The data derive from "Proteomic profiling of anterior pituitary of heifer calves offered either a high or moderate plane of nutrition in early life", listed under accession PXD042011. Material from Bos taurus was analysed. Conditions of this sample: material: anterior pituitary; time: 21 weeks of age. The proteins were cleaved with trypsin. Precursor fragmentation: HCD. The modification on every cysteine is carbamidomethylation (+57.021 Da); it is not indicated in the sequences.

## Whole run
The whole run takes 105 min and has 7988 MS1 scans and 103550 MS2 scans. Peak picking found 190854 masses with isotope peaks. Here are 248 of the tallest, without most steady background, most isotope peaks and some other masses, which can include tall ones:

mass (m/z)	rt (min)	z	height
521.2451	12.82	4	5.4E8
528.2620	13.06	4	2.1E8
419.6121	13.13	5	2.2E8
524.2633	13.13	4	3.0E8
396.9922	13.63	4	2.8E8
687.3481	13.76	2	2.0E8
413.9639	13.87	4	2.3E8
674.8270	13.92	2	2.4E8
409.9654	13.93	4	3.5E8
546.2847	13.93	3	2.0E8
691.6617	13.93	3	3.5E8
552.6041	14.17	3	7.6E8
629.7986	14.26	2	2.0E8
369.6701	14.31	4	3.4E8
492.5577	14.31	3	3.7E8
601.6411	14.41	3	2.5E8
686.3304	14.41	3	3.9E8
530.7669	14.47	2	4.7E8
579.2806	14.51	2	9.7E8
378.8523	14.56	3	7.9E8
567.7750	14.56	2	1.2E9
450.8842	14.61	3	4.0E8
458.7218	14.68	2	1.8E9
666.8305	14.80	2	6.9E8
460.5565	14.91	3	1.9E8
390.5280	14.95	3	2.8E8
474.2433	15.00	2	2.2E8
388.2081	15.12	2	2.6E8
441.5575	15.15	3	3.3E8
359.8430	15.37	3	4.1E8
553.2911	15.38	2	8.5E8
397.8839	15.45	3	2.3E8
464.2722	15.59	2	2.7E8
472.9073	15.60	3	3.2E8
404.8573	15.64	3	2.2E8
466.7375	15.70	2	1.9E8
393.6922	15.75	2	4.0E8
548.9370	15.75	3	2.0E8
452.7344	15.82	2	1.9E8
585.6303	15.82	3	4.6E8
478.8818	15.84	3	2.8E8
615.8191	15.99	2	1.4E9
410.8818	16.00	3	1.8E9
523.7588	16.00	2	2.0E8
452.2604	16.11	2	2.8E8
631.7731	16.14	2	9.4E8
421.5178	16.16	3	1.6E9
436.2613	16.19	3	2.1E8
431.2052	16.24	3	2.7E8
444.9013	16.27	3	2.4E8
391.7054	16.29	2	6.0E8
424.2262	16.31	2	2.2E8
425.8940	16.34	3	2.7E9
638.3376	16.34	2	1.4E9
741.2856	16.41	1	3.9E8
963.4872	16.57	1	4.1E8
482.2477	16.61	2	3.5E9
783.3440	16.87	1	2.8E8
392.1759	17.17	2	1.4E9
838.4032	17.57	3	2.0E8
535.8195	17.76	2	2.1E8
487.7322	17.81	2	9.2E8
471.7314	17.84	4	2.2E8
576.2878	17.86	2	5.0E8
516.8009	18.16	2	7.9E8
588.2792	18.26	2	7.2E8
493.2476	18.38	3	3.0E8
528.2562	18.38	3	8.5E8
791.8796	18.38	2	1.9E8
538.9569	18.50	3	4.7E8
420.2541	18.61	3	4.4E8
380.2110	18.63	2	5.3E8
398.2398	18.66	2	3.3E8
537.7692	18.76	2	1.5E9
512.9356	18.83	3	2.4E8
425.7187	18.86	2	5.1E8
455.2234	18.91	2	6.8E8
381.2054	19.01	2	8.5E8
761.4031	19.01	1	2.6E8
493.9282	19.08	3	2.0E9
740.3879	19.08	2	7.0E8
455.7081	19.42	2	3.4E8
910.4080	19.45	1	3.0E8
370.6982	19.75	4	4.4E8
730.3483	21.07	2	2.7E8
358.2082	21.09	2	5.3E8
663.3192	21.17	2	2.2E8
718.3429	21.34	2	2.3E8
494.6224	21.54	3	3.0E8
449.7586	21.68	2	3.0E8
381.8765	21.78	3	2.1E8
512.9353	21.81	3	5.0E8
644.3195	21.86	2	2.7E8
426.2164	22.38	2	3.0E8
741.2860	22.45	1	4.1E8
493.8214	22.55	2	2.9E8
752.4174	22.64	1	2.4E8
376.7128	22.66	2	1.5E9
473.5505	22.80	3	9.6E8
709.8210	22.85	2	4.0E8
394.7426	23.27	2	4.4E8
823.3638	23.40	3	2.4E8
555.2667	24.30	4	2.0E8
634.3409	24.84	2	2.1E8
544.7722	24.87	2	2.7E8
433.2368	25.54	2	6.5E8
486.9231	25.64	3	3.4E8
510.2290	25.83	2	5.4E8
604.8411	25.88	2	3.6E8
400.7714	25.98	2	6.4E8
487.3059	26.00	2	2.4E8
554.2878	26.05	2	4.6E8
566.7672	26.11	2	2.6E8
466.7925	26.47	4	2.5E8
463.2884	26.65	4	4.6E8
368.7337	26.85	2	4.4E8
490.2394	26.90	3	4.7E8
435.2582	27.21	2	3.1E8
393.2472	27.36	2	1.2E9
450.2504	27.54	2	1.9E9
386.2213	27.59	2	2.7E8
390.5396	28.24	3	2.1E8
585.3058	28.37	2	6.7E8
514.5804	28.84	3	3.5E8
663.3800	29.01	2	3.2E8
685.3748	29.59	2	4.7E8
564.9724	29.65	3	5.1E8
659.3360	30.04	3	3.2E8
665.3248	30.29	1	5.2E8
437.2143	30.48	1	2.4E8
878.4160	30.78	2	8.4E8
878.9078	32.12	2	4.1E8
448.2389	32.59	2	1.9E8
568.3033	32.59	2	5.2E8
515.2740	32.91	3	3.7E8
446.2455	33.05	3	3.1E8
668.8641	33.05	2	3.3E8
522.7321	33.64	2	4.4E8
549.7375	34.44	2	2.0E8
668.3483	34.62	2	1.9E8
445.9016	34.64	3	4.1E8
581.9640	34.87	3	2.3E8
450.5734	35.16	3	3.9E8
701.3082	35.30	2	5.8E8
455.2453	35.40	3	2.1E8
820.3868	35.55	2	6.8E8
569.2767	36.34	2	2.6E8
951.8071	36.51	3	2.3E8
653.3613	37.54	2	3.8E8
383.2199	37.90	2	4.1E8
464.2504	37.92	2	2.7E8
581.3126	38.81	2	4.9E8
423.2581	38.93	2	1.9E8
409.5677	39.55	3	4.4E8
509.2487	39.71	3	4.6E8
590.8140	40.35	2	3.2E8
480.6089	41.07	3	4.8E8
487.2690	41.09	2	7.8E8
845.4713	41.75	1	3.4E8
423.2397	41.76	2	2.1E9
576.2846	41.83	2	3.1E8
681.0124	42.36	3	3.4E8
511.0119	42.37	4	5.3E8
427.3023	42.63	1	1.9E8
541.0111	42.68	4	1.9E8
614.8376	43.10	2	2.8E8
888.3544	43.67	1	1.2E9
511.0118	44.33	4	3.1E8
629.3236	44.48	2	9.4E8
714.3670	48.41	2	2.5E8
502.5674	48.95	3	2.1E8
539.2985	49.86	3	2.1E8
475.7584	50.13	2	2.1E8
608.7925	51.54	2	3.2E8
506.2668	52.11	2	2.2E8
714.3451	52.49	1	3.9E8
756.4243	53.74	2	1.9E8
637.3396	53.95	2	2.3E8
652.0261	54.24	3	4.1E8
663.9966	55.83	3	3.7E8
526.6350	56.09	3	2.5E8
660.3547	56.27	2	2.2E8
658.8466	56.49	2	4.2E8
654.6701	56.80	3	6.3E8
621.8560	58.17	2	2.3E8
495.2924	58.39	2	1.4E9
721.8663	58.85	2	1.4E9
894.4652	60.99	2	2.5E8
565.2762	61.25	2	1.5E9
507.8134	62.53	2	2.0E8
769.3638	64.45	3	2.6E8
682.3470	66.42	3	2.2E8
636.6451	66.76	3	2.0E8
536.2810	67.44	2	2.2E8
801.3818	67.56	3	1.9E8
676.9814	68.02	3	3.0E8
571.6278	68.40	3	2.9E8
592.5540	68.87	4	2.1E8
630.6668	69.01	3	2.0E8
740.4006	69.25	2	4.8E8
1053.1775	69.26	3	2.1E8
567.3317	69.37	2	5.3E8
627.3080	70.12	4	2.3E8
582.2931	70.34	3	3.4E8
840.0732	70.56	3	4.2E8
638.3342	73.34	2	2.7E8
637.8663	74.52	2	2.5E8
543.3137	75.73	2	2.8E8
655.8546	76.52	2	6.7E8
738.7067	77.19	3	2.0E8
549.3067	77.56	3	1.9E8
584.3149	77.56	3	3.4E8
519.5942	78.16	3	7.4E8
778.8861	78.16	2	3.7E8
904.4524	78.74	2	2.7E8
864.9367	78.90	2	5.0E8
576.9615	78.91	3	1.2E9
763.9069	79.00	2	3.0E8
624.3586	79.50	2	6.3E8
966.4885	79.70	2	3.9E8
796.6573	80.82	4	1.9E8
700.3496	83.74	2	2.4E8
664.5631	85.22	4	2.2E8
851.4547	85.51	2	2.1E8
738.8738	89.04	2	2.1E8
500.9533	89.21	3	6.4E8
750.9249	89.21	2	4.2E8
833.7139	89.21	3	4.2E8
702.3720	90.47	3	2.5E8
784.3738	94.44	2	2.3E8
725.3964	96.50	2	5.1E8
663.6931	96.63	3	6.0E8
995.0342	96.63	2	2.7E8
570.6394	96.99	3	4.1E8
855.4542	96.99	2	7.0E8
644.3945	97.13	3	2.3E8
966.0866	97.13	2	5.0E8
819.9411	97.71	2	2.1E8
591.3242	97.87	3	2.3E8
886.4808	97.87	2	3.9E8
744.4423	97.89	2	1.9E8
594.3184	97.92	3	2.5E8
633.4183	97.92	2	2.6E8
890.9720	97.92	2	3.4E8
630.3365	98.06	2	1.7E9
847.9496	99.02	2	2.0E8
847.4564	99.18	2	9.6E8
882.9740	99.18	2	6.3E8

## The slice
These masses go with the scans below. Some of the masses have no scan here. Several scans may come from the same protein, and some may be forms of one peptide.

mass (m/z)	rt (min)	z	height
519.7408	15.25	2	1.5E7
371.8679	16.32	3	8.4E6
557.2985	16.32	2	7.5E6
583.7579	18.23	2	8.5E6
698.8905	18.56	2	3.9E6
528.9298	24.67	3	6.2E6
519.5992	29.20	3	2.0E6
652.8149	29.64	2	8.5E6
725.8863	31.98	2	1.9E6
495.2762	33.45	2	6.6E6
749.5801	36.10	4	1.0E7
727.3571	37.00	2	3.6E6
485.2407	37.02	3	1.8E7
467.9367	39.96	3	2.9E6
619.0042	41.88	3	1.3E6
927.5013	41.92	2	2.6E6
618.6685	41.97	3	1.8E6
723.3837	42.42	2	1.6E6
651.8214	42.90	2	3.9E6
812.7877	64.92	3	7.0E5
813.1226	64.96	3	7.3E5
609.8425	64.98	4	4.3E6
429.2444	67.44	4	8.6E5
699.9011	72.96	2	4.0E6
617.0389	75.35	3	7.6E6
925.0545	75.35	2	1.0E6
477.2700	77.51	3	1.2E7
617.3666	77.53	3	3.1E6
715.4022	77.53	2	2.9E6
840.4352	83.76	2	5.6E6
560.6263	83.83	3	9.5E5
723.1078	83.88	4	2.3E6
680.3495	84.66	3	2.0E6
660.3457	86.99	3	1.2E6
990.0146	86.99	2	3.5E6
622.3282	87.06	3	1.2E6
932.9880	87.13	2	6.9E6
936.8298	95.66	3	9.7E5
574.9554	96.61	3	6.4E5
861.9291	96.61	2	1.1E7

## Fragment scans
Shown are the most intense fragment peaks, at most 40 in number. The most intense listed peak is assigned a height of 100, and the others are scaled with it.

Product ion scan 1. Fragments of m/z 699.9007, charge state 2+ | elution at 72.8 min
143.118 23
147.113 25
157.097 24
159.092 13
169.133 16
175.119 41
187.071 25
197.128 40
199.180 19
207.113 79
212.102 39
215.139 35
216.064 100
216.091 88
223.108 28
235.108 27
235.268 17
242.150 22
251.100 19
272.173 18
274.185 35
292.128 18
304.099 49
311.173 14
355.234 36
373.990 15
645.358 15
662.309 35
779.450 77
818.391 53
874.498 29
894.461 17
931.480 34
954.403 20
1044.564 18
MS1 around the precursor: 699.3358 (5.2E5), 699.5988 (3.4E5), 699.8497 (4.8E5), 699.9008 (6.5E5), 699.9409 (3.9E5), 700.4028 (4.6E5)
Fragment ions: y1 = 175.119 | y2 = 274.185 | y6 = 662.309 | y8 = 818.391 | y9 = 931.480 | y10 = 1044.564 | b2 = 242.150 | b3 = 355.234
Plausible peptides:
  QLLLLGVGSEDVR - 99%

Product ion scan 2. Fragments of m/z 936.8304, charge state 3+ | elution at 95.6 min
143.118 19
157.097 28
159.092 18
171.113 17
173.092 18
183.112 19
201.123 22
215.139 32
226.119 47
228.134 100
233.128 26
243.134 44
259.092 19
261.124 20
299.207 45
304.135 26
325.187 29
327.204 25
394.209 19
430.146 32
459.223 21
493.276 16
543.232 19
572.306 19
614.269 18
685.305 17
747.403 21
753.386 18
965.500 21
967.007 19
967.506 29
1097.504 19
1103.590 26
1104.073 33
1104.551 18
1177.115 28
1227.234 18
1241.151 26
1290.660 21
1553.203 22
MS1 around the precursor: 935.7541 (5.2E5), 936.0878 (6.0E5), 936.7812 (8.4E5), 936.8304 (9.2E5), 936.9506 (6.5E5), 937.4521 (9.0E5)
Fragment ions: y7 = 747.403 | y9 = 965.500 | y12 = 1290.660 | y17(2+) = 967.007 | y20(2+) = 1103.590 | y21(2+) = 1177.115 | y22(2+) = 1241.151 | b2 = 157.097 | b3 = 228.134 | b4 = 327.204 | a4 = 299.207 | y17(2+) 13C = 967.506
Plausible peptides:
  VGAVQFSSVPRLEFPLDAFSTQQGVK isolated at M+1 - 90%

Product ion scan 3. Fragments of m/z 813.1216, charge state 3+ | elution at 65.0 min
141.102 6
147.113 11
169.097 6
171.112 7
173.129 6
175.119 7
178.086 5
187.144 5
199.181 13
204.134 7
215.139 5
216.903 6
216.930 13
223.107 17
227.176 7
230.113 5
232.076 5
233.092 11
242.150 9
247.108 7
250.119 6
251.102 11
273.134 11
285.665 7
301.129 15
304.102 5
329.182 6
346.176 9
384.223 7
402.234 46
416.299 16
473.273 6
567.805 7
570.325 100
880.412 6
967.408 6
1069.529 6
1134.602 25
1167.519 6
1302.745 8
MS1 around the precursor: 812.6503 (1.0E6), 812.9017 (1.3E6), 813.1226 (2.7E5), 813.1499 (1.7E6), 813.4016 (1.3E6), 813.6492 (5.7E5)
Fragment ions: y1 = 175.119 | y11 = 1134.602 | y11(2+) = 567.805 | b13 = 1302.745
Plausible peptides:
  RPGPAGELLLQGIPTGSAPALQHR isolated at M+1 - 35%
  anything else - 65%

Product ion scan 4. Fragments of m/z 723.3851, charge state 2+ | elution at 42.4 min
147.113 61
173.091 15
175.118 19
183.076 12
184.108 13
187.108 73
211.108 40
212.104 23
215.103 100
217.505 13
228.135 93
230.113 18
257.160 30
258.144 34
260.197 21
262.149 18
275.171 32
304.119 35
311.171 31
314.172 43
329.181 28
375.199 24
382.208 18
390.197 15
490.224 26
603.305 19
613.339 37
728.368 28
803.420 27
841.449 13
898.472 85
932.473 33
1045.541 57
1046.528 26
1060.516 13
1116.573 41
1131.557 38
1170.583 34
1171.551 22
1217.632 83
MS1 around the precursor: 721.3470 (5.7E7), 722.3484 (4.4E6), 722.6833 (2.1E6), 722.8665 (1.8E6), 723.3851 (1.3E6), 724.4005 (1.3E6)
Fragment ions: y1 = 175.118 | y2 = 262.149 | y5 = 613.339 | y6 = 728.368 | y7 = 841.449 | y8 = 898.472 | y9 = 1045.541 | y10 = 1116.573 | y11 = 1217.632 | b2 = 228.135 | b3 = 329.181 | b2-NH3 = 211.108 | b3-H2O = 311.171 | b4-H2O = 382.208 | int. TA = 173.091 | int. QT-H2O = 212.104 | int. QT = 230.113
Plausible peptides:
  VQTAFGLDTHLSR isolated at M+1 - 99%

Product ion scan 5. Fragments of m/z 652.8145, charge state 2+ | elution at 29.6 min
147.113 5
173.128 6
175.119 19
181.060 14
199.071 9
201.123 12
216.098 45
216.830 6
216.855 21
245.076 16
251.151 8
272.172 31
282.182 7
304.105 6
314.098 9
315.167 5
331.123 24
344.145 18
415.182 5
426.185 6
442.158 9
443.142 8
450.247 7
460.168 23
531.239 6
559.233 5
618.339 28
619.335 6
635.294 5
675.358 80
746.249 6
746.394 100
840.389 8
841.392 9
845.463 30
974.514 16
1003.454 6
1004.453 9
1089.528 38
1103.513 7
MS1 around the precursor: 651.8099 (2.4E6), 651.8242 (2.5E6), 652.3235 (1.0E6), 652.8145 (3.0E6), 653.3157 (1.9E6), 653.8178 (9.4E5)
Fragment ions: y1 = 175.119 | y4 = 450.247 | y6 = 618.339 | y7 = 675.358 | y8 = 746.394 | y9 = 845.463 | y10 = 974.514 | y11 = 1089.528 | b2 = 216.098 | b3 = 331.123 | b4 = 460.168 | b5 = 559.233 | b2-NH3 = 199.071 | b3-NH3 = 314.098 | b4-H2O = 442.158 | b4-NH3 = 443.142 | a5 = 531.239 | int. DE = 245.076 | int. DEV = 344.145 | int. DEVA = 415.182
Plausible peptides:
  SQDEVAGPAGFAR - 99%

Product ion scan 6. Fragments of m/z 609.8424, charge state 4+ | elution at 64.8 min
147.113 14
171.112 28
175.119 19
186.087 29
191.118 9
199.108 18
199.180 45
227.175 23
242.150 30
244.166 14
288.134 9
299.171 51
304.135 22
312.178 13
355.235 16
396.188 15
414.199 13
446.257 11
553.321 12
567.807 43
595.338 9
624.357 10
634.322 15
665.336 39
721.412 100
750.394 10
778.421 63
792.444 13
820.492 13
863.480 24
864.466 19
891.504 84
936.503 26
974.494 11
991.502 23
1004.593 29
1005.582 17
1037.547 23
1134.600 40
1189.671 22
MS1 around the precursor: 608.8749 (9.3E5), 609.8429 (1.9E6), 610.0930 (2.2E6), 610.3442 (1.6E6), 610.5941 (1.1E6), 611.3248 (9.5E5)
Fragment ions: y1 = 175.119 | y2 = 312.178 | y4 = 553.321 | y5 = 624.357 | y6 = 721.412 | y7 = 792.444 | y9 = 936.503 | y10 = 1037.547 | y11 = 1134.600 | y11(2+) = 567.807 | b7 = 665.336 | b8 = 778.421 | b9 = 891.504 | b9(2+) = 446.257 | b10 = 1004.593 | b12 = 1189.671 | b12(2+) = 595.338 | int. GI = 171.112 | int. QG = 186.087 | int. PT = 199.108 | int. LL-CO = 199.180 | int. LL = 227.175 | int. LQ = 242.150 | int. LQG = 299.171 | int. LLQ = 355.235 | int. PTGSA = 414.199
Plausible peptides:
  RPGPAGELLLQGIPTGSAPALQHR - 99%

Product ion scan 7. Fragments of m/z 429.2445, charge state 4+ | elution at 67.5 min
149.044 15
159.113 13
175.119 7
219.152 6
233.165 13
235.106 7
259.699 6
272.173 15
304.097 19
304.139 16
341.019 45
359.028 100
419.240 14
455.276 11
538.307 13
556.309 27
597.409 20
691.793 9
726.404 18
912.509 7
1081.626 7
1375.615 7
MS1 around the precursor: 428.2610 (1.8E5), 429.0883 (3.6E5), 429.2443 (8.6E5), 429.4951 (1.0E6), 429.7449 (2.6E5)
Fragment ions: y1 = 175.119 | y2 = 272.173 | y3 = 419.240 | y4 = 556.309 | y6 = 726.404 | y8 = 912.509 | b4 = 455.276 | b5-H2O = 538.307
Plausible peptides:
  QRGITVFSVGIHFPR - 99%

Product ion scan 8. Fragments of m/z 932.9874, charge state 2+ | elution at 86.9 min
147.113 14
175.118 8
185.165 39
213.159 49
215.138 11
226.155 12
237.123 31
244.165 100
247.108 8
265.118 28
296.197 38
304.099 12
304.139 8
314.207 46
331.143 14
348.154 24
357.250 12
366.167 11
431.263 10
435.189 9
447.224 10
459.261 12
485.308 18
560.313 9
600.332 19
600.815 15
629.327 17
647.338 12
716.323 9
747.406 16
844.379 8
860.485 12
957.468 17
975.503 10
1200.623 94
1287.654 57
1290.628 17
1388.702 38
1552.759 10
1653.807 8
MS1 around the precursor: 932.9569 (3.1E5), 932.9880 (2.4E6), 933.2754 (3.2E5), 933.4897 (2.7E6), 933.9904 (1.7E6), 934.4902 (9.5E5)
Fragment ions: y1 = 147.113 | y2 = 244.165 | y3 = 357.250 | y4 = 485.308 | y5 = 600.332 | y6 = 747.406 | y7 = 860.485 | y8 = 975.503 | y10 = 1200.623 | y10(2+) = 600.815 | y11 = 1287.654 | y12 = 1388.702 | b2 = 213.159 | b3 = 314.207 | y2-H2O = 226.155 | b3-H2O = 296.197 | b4-H2O = 459.261 | b6-H2O = 647.338 | a2 = 185.165 | int. LT = 215.138 | int. TY-CO = 237.123 | int. TY-H2O = 247.108 | int. TY = 265.118 | int. TYT-H2O = 348.154 | int. TYT = 366.167 | int. PQDLFD = 716.323
Plausible peptides:
  VLTYTSPQDLFDQIPK - 99%

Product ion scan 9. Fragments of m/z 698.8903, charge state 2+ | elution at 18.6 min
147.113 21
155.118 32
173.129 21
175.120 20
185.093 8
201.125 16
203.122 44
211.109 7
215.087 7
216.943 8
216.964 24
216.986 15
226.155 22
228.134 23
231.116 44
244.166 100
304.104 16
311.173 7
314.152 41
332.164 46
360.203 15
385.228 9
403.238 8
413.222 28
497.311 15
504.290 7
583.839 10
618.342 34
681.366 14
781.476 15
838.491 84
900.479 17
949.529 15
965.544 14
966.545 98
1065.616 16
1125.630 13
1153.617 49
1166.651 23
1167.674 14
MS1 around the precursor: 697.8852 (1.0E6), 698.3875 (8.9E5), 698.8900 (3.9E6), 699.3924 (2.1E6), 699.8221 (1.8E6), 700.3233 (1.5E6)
Fragment ions: y1 = 147.113 | y2 = 244.166 | y5 = 497.311 | y8 = 781.476 | y9 = 838.491 | y10 = 966.545 | y11 = 1065.616 | y12 = 1166.651 | y12(2+) = 583.839 | b2 = 231.116 | b3 = 332.164 | b9 = 900.479 | b12 = 1153.617 | y2-H2O = 226.155 | y10-NH3 = 949.529 | b3-H2O = 314.152 | b4-H2O = 413.222 | a2 = 203.122 | a12 = 1125.630 | int. TV-CO = 173.129 | int. TV = 201.125 | int. VQ = 228.134
Plausible peptides:
  VMTVQGGARPGVPK - 99%

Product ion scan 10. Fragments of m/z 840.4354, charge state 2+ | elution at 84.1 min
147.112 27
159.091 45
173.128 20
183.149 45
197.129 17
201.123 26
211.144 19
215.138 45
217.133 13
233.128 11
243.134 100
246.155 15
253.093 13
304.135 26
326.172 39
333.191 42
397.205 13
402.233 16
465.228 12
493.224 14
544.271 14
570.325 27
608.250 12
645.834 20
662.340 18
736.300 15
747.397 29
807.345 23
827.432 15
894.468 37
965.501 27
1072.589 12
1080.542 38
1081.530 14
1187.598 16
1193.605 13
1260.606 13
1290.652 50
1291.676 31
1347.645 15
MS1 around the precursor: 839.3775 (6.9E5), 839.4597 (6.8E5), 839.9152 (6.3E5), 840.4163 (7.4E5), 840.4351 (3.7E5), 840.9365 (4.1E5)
Fragment ions: y1 = 147.112 | y7 = 747.397 | y8 = 894.468 | y9 = 965.501 | y10 = 1080.542 | y11 = 1193.605 | y12 = 1290.652 | y12(2+) = 645.834 | b2 = 243.134 | a2 = 215.138 | int. PLD = 326.172 | int. PLDA = 397.205 | int. PLDAF = 544.271
Plausible peptides:
  LEFPLDAFSTQQGVK - 99%

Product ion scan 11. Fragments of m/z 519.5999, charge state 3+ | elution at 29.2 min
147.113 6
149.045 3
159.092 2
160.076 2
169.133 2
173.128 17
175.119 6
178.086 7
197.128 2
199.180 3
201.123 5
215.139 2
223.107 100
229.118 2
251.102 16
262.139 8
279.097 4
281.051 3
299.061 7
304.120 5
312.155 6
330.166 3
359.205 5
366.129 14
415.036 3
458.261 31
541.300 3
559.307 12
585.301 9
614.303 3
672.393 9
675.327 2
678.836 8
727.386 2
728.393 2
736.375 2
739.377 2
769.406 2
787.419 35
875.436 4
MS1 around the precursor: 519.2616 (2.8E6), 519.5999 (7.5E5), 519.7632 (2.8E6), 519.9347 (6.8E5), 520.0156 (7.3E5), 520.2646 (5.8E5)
Fragment ions: y1 = 175.119 | y3 = 359.205 | y5 = 585.301 | y7 = 739.377 | y12(2+) = 678.836 | b2 = 201.123 | b8 = 875.436 | a2 = 173.128
Plausible peptides:
  SLFNRAEGPPEPSR - 90%

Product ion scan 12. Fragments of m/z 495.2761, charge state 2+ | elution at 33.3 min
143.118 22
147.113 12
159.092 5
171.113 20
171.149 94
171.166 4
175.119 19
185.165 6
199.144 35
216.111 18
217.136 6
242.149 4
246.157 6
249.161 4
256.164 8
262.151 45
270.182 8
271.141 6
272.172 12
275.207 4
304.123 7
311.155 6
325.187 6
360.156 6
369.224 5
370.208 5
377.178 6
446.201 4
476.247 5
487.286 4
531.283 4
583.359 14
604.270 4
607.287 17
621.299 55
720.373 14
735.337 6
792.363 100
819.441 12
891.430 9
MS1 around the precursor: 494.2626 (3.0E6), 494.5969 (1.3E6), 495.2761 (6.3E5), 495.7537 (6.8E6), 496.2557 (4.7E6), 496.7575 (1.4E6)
Fragment ions: y1 = 175.119 | y2 = 246.157 | y4 = 476.247 | y5 = 607.287 | y6 = 720.373 | y7 = 819.441 | b2 = 171.113 | b3 = 270.182 | a2 = 143.118
Plausible peptides:
  AVVLMTEAR - 99%
Another precursor seems to contribute: VVGNPFDSR, charge 2, m/z 495.75; its peaks: b2 = 199.144 | b3 = 256.164 | y2 = 262.151 | b4 = 370.208 | y3 = 377.178 | y5 = 621.299 | y7 = 792.363 | y8 = 891.430

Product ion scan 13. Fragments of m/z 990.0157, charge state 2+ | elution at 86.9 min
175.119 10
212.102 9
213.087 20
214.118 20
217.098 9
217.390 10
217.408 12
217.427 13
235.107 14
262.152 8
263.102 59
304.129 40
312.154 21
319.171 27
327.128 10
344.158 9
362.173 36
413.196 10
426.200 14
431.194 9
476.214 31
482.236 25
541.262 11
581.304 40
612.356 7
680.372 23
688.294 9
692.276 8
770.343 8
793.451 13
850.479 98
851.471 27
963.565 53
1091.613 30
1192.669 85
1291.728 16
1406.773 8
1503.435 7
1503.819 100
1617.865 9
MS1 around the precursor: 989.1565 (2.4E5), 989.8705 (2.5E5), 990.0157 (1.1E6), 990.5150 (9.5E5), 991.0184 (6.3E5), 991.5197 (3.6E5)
Fragment ions: y1 = 175.119 | y2 = 262.152 | y3 = 319.171 | y4 = 482.236 | y5 = 581.304 | y6 = 680.372 | y7 = 793.451 | y8 = 850.479 | y9 = 963.565 | y10 = 1091.613 | y11 = 1192.669 | y12 = 1291.728 | y13 = 1406.773 | y14 = 1503.819 | y15 = 1617.865 | b2 = 263.102 | b3 = 362.173 | b4 = 476.214 | b6 = 688.294 | b3-H2O = 344.158 | b7-NH3 = 770.343 | a2 = 235.107 | int. NP = 212.102 | int. PD = 213.087 | int. VN = 214.118 | int. PDV = 312.154 | int. NPD = 327.128 | int. DVNP = 426.200 | int. PDVTQ = 541.262
Plausible peptides:
  FDVNPDVTQIGLVVYGSR - 99%

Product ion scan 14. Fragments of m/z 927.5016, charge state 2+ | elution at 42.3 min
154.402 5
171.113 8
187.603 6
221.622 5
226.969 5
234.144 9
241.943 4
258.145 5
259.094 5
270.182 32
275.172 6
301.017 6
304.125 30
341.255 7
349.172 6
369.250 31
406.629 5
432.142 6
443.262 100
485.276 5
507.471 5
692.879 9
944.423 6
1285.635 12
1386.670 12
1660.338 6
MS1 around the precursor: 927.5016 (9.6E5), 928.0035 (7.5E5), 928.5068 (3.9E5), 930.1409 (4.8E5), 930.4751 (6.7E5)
Fragment ions: y2 = 275.172 | y4 = 443.262 | y14 = 1285.635 | b2 = 171.113 | b3 = 270.182 | b4 = 369.250 | y2-NH3 = 258.145 | a4 = 341.255
Plausible peptides:
  AVVVVTGGSGVEDAAVPAQK - 90%

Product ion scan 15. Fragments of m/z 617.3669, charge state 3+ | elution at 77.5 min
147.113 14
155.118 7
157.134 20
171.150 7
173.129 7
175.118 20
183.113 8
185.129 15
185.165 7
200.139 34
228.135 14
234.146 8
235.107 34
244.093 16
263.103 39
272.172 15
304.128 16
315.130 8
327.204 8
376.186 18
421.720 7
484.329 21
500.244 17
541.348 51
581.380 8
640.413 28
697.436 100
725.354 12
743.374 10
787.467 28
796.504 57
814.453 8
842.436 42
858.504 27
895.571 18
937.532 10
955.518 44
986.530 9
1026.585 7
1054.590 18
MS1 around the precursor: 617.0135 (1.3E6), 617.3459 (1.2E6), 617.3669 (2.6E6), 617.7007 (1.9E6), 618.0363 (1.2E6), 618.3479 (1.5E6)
Fragment ions: y1 = 175.118 | y4 = 484.329 | y5 = 541.348 | y6 = 640.413 | y7 = 697.436 | y8 = 796.504 | y9 = 895.571 | b4 = 500.244 | b7 = 743.374 | b8 = 842.436 | b8(2+) = 421.720 | b9 = 955.518 | b10 = 1054.590 | b7-H2O = 725.354
Plausible peptides:
  LRDN[Deamidated]GVSVLVVGVGPVLR - 95%

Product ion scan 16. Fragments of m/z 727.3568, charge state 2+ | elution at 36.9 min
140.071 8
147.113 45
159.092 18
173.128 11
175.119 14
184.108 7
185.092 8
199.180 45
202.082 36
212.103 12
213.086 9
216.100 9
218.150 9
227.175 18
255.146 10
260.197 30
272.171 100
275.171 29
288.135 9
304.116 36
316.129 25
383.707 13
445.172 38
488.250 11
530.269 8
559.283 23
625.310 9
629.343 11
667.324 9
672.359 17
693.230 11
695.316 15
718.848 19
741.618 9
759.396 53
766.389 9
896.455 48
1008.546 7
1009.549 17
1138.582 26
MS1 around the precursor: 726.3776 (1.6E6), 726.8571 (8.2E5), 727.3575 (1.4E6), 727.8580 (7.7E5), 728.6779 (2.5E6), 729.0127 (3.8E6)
Fragment ions: y1 = 175.119 | y2 = 272.171 | y4 = 488.250 | y5 = 559.283 | y6 = 672.359 | y7 = 759.396 | y8 = 896.455 | y9 = 1009.549 | y10 = 1138.582 | b2 = 316.129 | b3 = 445.172 | b5 = 695.316 | y2-NH3 = 255.146 | y11-H2O(2+) = 625.310 | a2 = 288.135 | a5 = 667.324 | precursor-NH3(2+) = 718.848 | imm(W) = 159.092
Plausible peptides:
  WEELHSLASEPR - 99%

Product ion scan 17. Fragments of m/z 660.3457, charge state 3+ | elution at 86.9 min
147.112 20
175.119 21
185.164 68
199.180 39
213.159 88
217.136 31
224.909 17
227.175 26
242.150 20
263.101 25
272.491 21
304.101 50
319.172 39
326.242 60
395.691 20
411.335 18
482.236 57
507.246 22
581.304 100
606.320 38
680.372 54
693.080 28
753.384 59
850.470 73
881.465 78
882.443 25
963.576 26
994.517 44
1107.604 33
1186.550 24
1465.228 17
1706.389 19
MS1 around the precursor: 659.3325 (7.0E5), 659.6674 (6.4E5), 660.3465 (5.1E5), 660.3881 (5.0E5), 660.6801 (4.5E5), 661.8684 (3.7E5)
The same neutral mass as scan 13, in a different charge state and at about the same time. The peaks in common include that scan's b2, y1, y3, y4, y5, y6 and y8.
Fragment ions: y1 = 175.119 | y3 = 319.172 | y4 = 482.236 | y5 = 581.304 | y6 = 680.372 | y8 = 850.470 | b2 = 263.101
Plausible peptides:
  FDVNPDVTQIGLVVYGSR - 90%

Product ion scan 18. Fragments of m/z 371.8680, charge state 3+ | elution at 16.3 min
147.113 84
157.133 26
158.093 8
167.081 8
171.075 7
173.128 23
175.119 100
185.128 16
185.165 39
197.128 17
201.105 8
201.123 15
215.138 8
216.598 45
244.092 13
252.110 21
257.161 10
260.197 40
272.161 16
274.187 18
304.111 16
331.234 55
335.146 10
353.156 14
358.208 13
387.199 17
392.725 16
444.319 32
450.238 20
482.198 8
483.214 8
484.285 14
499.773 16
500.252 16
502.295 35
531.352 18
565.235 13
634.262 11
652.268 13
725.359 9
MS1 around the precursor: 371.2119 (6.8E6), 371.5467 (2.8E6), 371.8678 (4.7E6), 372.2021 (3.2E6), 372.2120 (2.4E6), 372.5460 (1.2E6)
Fragment ions: y1 = 147.113 | y2 = 260.197 | y3 = 331.234 | y4 = 444.319 | y5 = 531.352 | b3 = 252.110 | b4 = 353.156 | b5 = 482.198 | b4-H2O = 335.146 | b6-H2O = 565.235 | b7-H2O = 652.268 | int. SLA = 272.161
Plausible peptides:
  GGHTETSLALK - 99%

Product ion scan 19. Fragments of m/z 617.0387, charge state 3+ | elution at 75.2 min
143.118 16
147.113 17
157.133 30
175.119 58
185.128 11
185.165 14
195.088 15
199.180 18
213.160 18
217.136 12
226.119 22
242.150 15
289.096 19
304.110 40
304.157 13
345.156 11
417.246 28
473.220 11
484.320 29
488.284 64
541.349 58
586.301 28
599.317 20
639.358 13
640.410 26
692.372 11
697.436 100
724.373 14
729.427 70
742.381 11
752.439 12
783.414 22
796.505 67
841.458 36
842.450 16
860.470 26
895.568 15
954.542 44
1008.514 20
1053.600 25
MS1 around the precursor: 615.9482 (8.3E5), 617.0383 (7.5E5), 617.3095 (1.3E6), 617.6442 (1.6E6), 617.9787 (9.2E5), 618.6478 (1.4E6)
Relative to scan 15, this peptide measures about 0.98 Da lighter. The peaks in common include that scan's y1, y4, y5, y6, y7, y8 and y9. Shifted by that mass: scan 15's b7 to 742.381, b8 to 841.458, b9 to 954.542, b10 to 1053.600.
Fragment ions: y1 = 175.119 | y4 = 484.320 | y5 = 541.349 | y6 = 640.410 | y7 = 697.436 | y8 = 796.505 | y9 = 895.568 | b7 = 742.381 | b8 = 841.458 | b9 = 954.542 | b10 = 1053.600 | b7-H2O = 724.373 | int. VL-CO = 185.165 | int. VL = 213.160
Plausible peptides:
  LRDNGVSVLVVGVGPVLR - 99%
Another precursor seems to contribute: ALCQITDSTMLQAIER, charge 3, m/z 617.31; its peaks: b2 = 185.128 | y3 = 417.246 | b4 = 473.220 | y4 = 488.284 | b5 = 586.301 | y6 = 729.427 | y7 = 860.470

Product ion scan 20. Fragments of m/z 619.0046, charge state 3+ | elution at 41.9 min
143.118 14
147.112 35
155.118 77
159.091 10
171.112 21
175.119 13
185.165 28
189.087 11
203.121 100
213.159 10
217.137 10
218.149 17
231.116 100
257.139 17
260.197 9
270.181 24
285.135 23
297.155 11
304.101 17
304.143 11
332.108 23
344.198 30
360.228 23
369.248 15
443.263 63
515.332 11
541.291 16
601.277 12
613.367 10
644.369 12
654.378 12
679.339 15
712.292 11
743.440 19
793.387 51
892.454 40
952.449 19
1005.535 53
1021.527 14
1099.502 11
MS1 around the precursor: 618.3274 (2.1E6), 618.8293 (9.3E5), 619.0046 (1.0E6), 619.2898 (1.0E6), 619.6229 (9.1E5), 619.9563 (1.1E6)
Fragment ions: y1 = 147.112 | y4 = 443.263 | y6 = 613.367 | b2 = 171.112 | b3 = 270.181 | b4 = 369.248 | a2 = 143.118
Plausible peptides:
  AVVVVTGGSGVEDAAVPAQK isolated at M+1 - 90%

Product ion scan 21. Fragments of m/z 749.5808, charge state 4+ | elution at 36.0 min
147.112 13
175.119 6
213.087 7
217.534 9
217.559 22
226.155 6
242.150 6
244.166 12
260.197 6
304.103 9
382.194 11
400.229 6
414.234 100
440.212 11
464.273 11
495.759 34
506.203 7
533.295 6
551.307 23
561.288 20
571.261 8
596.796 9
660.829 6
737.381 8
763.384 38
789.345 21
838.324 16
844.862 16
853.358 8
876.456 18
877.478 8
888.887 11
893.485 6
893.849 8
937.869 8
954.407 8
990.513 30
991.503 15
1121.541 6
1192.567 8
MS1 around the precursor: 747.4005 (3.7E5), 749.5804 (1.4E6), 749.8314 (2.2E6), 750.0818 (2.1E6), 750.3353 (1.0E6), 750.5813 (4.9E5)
Fragment ions: -
Plausible peptides: not identified

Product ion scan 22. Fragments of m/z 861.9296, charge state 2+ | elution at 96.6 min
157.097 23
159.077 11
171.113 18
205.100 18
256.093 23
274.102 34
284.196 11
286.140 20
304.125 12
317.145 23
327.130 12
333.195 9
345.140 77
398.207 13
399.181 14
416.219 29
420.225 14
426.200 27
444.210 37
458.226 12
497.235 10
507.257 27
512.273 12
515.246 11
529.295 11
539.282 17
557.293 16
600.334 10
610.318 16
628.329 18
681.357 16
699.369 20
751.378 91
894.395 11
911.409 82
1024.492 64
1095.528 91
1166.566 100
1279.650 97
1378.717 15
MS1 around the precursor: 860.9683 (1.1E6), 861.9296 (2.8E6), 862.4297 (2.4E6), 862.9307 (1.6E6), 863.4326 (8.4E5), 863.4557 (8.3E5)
Fragment ions: y2 = 333.195 | y3 = 420.225 | y4 = 507.257 | y6 = 751.378 | y7 = 911.409 | y8 = 1024.492 | y9 = 1095.528 | y10 = 1166.566 | y11 = 1279.650 | y12 = 1378.717 | b2 = 159.077 | b3 = 274.102 | b4 = 345.140 | b5 = 444.210 | b6 = 557.293 | b7 = 628.329 | b8 = 699.369 | b3-H2O = 256.093 | b4-H2O = 327.130 | b5-H2O = 426.200 | b6-H2O = 539.282 | b7-H2O = 610.318 | b8-H2O = 681.357 | a4 = 317.145 | a6 = 529.295 | a7 = 600.334 | int. AV = 171.113 | int. AVL = 284.196 | int. DAV = 286.140
Plausible peptides:
  GTDAVLAALCPFSSWK - 99%

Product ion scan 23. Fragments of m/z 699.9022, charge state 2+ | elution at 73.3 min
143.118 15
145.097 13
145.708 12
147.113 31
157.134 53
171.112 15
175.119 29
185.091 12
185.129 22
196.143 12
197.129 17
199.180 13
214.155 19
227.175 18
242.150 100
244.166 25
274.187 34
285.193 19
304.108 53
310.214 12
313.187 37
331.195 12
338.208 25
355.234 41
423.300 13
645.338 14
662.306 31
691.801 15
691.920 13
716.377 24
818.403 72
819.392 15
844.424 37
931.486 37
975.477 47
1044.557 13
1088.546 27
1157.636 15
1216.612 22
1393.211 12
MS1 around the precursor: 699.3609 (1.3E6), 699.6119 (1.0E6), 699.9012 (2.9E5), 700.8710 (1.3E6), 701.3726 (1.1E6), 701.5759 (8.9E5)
Same precursor as scan 1. Recurring here: scan 1's b2, b3, y1, y2, y6, y8, y9 and y10.
Fragment ions: y1 = 175.119 | y2 = 274.187 | y6 = 662.306 | y8 = 818.403 | y9 = 931.486 | y10 = 1044.557 | y11 = 1157.636 | b2 = 242.150 | b3 = 355.234 | b3-NH3 = 338.208 | a2 = 214.155
Plausible peptides:
  QLLLLGVGSEDVR - 99%
Another precursor seems to contribute: ALGALMQAWAGSPK, charge 2, m/z 700.87; its peaks: y1 = 147.113 | b2 = 185.129 | y2 = 244.166 | b4 = 313.187 | y3 = 331.195 | y6 = 645.338 | y7 = 716.377 | y9 = 975.477 | y12 = 1216.612

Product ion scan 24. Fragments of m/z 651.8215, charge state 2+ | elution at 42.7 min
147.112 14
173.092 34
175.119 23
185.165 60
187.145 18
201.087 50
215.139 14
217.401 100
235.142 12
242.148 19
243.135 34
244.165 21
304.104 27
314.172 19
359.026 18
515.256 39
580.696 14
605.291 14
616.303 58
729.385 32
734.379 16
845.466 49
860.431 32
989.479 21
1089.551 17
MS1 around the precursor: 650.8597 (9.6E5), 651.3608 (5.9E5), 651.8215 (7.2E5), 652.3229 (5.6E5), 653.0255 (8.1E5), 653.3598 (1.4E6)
Fragment ions: y1 = 175.119 | y5 = 515.256 | y6 = 616.303 | y7 = 729.385 | y8 = 860.431 | y9 = 989.479 | b2 = 201.087 | b3 = 314.172 | a2 = 173.092 | int. IT-CO = 187.145 | int. IT = 215.139 | int. EL = 243.135
Plausible peptides:
  AELEMITGGPER - 99%

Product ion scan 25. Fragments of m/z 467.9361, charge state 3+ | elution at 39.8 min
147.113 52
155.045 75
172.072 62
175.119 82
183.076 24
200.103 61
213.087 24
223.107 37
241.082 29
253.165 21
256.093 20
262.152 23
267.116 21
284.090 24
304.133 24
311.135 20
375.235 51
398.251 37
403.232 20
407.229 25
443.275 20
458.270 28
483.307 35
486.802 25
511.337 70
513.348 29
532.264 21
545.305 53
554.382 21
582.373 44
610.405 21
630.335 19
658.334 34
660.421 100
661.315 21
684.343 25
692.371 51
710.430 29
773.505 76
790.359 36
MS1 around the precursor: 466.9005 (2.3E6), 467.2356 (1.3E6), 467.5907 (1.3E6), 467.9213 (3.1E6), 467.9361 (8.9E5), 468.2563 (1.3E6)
Fragment ions: y1 = 175.119 | y4 = 458.270 | y5 = 545.305 | y6 = 692.371 | b5 = 483.307 | b6 = 582.373 | b7 = 710.430
Plausible peptides:
  VRVGAVQFSSVPR - 99%
Another precursor seems to contribute: RIQLVEEELDR, charge 3, m/z 467.26; its peaks: b3 = 398.251 | y3 = 403.232 | b4 = 511.337 | b5 = 610.405 | y5 = 661.315 | y6 = 790.359

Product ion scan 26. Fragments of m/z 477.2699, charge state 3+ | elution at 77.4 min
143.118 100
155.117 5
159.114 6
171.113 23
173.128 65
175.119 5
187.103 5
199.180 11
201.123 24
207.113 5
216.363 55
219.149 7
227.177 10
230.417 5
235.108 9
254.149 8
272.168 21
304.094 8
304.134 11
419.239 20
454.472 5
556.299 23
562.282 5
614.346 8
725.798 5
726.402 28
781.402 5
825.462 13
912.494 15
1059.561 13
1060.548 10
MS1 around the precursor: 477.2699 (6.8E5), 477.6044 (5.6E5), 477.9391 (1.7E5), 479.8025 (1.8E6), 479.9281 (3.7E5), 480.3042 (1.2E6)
Relative to scan 7, this peptide measures about 284.16 Da lighter. Recurring here: scan 7's y1, y2, y3, y4, y6 and y8. Moved by the same mass: that scan's b4 to 171.113 (b2 here).
Fragment ions: y1 = 175.119 | y2 = 272.168 | y3 = 419.239 | y4 = 556.299 | y6 = 726.402 | y7 = 825.462 | y8 = 912.494 | y9 = 1059.561 | b2 = 171.113 | b3-H2O = 254.149 | a2 = 143.118 | int. TV-CO = 173.128 | int. TV = 201.123 | int. FS-CO = 207.113 | int. FS = 235.108
Plausible peptides:
  GITVFSVGIHFPR - 99%

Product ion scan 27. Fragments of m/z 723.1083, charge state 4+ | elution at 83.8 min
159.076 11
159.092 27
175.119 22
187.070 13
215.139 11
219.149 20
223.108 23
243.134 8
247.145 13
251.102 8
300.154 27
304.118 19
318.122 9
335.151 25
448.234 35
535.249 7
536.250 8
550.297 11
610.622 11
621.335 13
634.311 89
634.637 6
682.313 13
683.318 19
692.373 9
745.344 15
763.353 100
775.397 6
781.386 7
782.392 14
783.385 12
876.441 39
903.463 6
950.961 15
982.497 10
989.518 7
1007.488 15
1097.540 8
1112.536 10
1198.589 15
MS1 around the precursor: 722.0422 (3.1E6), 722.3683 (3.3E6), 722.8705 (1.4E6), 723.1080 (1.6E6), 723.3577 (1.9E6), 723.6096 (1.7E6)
Fragment ions: y1 = 175.119 | y2 = 335.151 | y3 = 448.234 | y4 = 634.311 | y5 = 763.353 | y6 = 876.441 | y7 = 989.518 | b2 = 187.070 | b3 = 300.154 | b5 = 550.297 | b6 = 621.335 | b7 = 692.373 | b11 = 1112.536 | b17(3+) = 610.622 | b18(2+) = 950.961 | b19(2+) = 1007.488 | y2-NH3 = 318.122 | y5-H2O = 745.344 | a2 = 159.076 | int. IE-CO = 215.139 | int. IE = 243.134 | imm(W) = 159.092
Plausible peptides:
  DALIHAAAYADLSHHQDALIEWICR - 99%

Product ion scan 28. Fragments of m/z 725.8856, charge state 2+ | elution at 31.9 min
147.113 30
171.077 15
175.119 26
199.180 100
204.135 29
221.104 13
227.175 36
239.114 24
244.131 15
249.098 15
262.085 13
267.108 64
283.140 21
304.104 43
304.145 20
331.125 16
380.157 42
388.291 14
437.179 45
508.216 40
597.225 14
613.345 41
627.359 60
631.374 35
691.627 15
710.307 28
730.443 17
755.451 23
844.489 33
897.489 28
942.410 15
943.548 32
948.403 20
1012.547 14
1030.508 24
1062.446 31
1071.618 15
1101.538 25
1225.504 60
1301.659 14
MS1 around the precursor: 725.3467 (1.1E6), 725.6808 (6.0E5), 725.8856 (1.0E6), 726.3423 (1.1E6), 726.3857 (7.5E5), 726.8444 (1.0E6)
Fragment ions: y1 = 147.113 | y3 = 388.291 | y6 = 631.374 | y7 = 730.443 | y8 = 844.489 | y9 = 943.548 | y11 = 1071.618 | y13(2+) = 613.345 | b4 = 380.157 | b5 = 437.179 | b6 = 508.216 | int. PGGA = 283.140
Plausible peptides:
  [Gln->pyro-Glu]-QNPGGAVNVGADIKK - 99%
Another precursor seems to contribute: HESENLYSIACDKPQQVR, charge 3, m/z 725.35; its peaks: y1 = 175.119 | b2 = 267.108 | b5 = 597.225 | y5 = 627.359 | b6 = 710.307 | y6 = 755.451 | y8 = 1030.508 | y11 = 1301.659

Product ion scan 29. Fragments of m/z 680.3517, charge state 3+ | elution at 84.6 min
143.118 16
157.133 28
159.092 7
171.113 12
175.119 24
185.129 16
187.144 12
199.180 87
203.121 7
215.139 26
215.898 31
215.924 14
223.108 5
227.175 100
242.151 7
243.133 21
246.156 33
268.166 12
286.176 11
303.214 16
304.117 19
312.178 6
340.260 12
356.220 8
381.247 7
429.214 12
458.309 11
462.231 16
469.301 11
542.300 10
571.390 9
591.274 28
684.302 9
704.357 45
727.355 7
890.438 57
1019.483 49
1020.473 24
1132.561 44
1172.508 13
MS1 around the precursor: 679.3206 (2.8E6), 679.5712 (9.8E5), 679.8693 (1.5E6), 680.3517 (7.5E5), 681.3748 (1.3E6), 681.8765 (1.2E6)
Fragment ions: y1 = 175.119 | y2 = 312.178 | y5 = 684.302 | y9 = 1172.508 | b2 = 185.129 | b3 = 286.176 | b3-H2O = 268.166 | b4-H2O = 381.247 | a2 = 157.133
Plausible peptides:
  ALTLLQNITNCLNEEHR - 90%
Another precursor seems to contribute: ILIEWLETDAR, charge 2, m/z 679.87; its peaks: b2 = 227.175 | y2 = 246.156 | b3 = 340.260 | y4 = 462.231 | b4 = 469.301 | y5 = 591.274 | y6 = 704.357 | y7 = 890.438 | y8 = 1019.483 | y9 = 1132.561

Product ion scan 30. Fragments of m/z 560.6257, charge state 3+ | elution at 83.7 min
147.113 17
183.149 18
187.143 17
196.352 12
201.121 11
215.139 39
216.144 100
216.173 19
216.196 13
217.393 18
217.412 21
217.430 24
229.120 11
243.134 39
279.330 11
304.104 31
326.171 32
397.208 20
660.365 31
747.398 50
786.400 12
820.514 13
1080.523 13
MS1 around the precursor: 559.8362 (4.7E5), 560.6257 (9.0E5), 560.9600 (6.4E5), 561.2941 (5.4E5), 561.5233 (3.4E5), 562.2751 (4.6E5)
The same neutral mass as scan 10, in a different charge state and at about the same time. Shared peaks include that scan's b2, y1, y7 and y10.
Fragment ions: y1 = 147.113 | y6 = 660.365 | y7 = 747.398 | y10 = 1080.523 | b2 = 243.134 | b7 = 786.400 | a2 = 215.139 | int. PLD = 326.171 | int. PLDA = 397.208
Plausible peptides:
  LEFPLDAFSTQQGVK - 90%

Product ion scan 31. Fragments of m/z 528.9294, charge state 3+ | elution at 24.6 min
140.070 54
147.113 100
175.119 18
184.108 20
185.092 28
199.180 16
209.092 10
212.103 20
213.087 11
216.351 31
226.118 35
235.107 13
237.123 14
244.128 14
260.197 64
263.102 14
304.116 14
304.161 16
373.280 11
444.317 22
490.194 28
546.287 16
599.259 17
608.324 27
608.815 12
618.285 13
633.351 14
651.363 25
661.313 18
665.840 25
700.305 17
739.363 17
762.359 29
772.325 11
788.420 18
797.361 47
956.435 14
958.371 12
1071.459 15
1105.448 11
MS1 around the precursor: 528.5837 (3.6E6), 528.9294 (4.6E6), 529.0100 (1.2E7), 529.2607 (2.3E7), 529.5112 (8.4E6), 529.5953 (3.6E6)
Fragment ions: y1 = 175.119 | y4 = 599.259 | y5 = 700.305 | y6 = 797.361 | b5 = 651.363 | b6 = 788.420 | b5-H2O = 633.351
Plausible peptides:
  RVFFTHPTTCYR - 90%

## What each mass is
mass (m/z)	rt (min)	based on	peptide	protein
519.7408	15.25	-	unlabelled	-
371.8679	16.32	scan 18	GGHTETSLALK	VWA2
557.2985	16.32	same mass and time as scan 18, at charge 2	GGHTETSLALK	VWA2
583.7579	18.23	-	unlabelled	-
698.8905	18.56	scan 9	VMTVQGGARPGVPK	VWA2
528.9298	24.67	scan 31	RVFFTHPTTCYR	VWA2
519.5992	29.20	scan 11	SLFNRAEGPPEPSR	PTPRN
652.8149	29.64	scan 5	SQDEVAGPAGFAR	VWA2
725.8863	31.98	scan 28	[Gln->pyro-Glu]-QNPGGAVNVGADIKK	PTPRN
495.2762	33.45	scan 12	AVVLMTEAR	VWA2
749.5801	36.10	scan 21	unlabelled	-
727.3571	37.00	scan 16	WEELHSLASEPR	VWA2
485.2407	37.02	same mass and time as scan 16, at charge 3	WEELHSLASEPR	VWA2
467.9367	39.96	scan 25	VRVGAVQFSSVPR	VWA2
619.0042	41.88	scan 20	AVVVVTGGSGVEDAAVPAQK isolated at M+1	VWA2
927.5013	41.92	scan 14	AVVVVTGGSGVEDAAVPAQK	VWA2
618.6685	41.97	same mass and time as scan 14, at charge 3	AVVVVTGGSGVEDAAVPAQK	VWA2
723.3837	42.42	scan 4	VQTAFGLDTHLSR isolated at M+1	VWA2
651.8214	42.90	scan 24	AELEMITGGPER	VWA2
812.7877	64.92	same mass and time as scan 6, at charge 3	RPGPAGELLLQGIPTGSAPALQHR	PTPRN
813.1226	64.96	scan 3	RPGPAGELLLQGIPTGSAPALQHR isolated at M+1 (only a guess)	PTPRN, if the peptide is right
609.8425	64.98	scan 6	RPGPAGELLLQGIPTGSAPALQHR	PTPRN
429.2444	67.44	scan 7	QRGITVFSVGIHFPR	VWA2
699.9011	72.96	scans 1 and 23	QLLLLGVGSEDVR	VWA2
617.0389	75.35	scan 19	LRDNGVSVLVVGVGPVLR	VWA2
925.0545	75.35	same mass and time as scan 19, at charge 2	LRDNGVSVLVVGVGPVLR	VWA2
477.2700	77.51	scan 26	GITVFSVGIHFPR	VWA2
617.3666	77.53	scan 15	LRDN[Deamidated]GVSVLVVGVGPVLR	VWA2
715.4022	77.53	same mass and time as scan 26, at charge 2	GITVFSVGIHFPR	VWA2
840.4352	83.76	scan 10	LEFPLDAFSTQQGVK	VWA2
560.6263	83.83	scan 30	LEFPLDAFSTQQGVK	VWA2
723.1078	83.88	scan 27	DALIHAAAYADLSHHQDALIEWICR	VWA2
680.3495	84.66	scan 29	ALTLLQNITNCLNEEHR	ARMC10
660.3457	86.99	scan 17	FDVNPDVTQIGLVVYGSR	VWA2
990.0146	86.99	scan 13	FDVNPDVTQIGLVVYGSR	VWA2
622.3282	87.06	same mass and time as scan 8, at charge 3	VLTYTSPQDLFDQIPK	VWA2
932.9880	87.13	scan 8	VLTYTSPQDLFDQIPK	VWA2
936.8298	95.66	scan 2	VGAVQFSSVPRLEFPLDAFSTQQGVK isolated at M+1	VWA2
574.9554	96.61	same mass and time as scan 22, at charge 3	GTDAVLAALCPFSSWK	VWA2
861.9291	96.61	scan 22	GTDAVLAALCPFSSWK	VWA2

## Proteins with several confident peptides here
- Scans 1, 2, 4, 5, 7, 8, 9, 10, 12, 13, 14, 15, 16, 17, 18, 19, 20, 22, 23, 24, 25, 26, 27, 30 and 31: 20 peptides of von Willebrand factor A domain-containing protein 2 (VWA2, A0AAA9SUQ2). These scans cover residues 88-115, 125-135, 175-201, 265-292, 448-469, 472-512, 561-591, 621-672 and 683-707 of its 849 residues.
- Scans 6, 11 and 28: 3 peptides of Receptor-type tyrosine-protein phosphatase-like N (PTPRN, P56722). These scans cover residues 133-156, 373-387 and 640-653 of its 979 residues. Scan 3 may belong here too.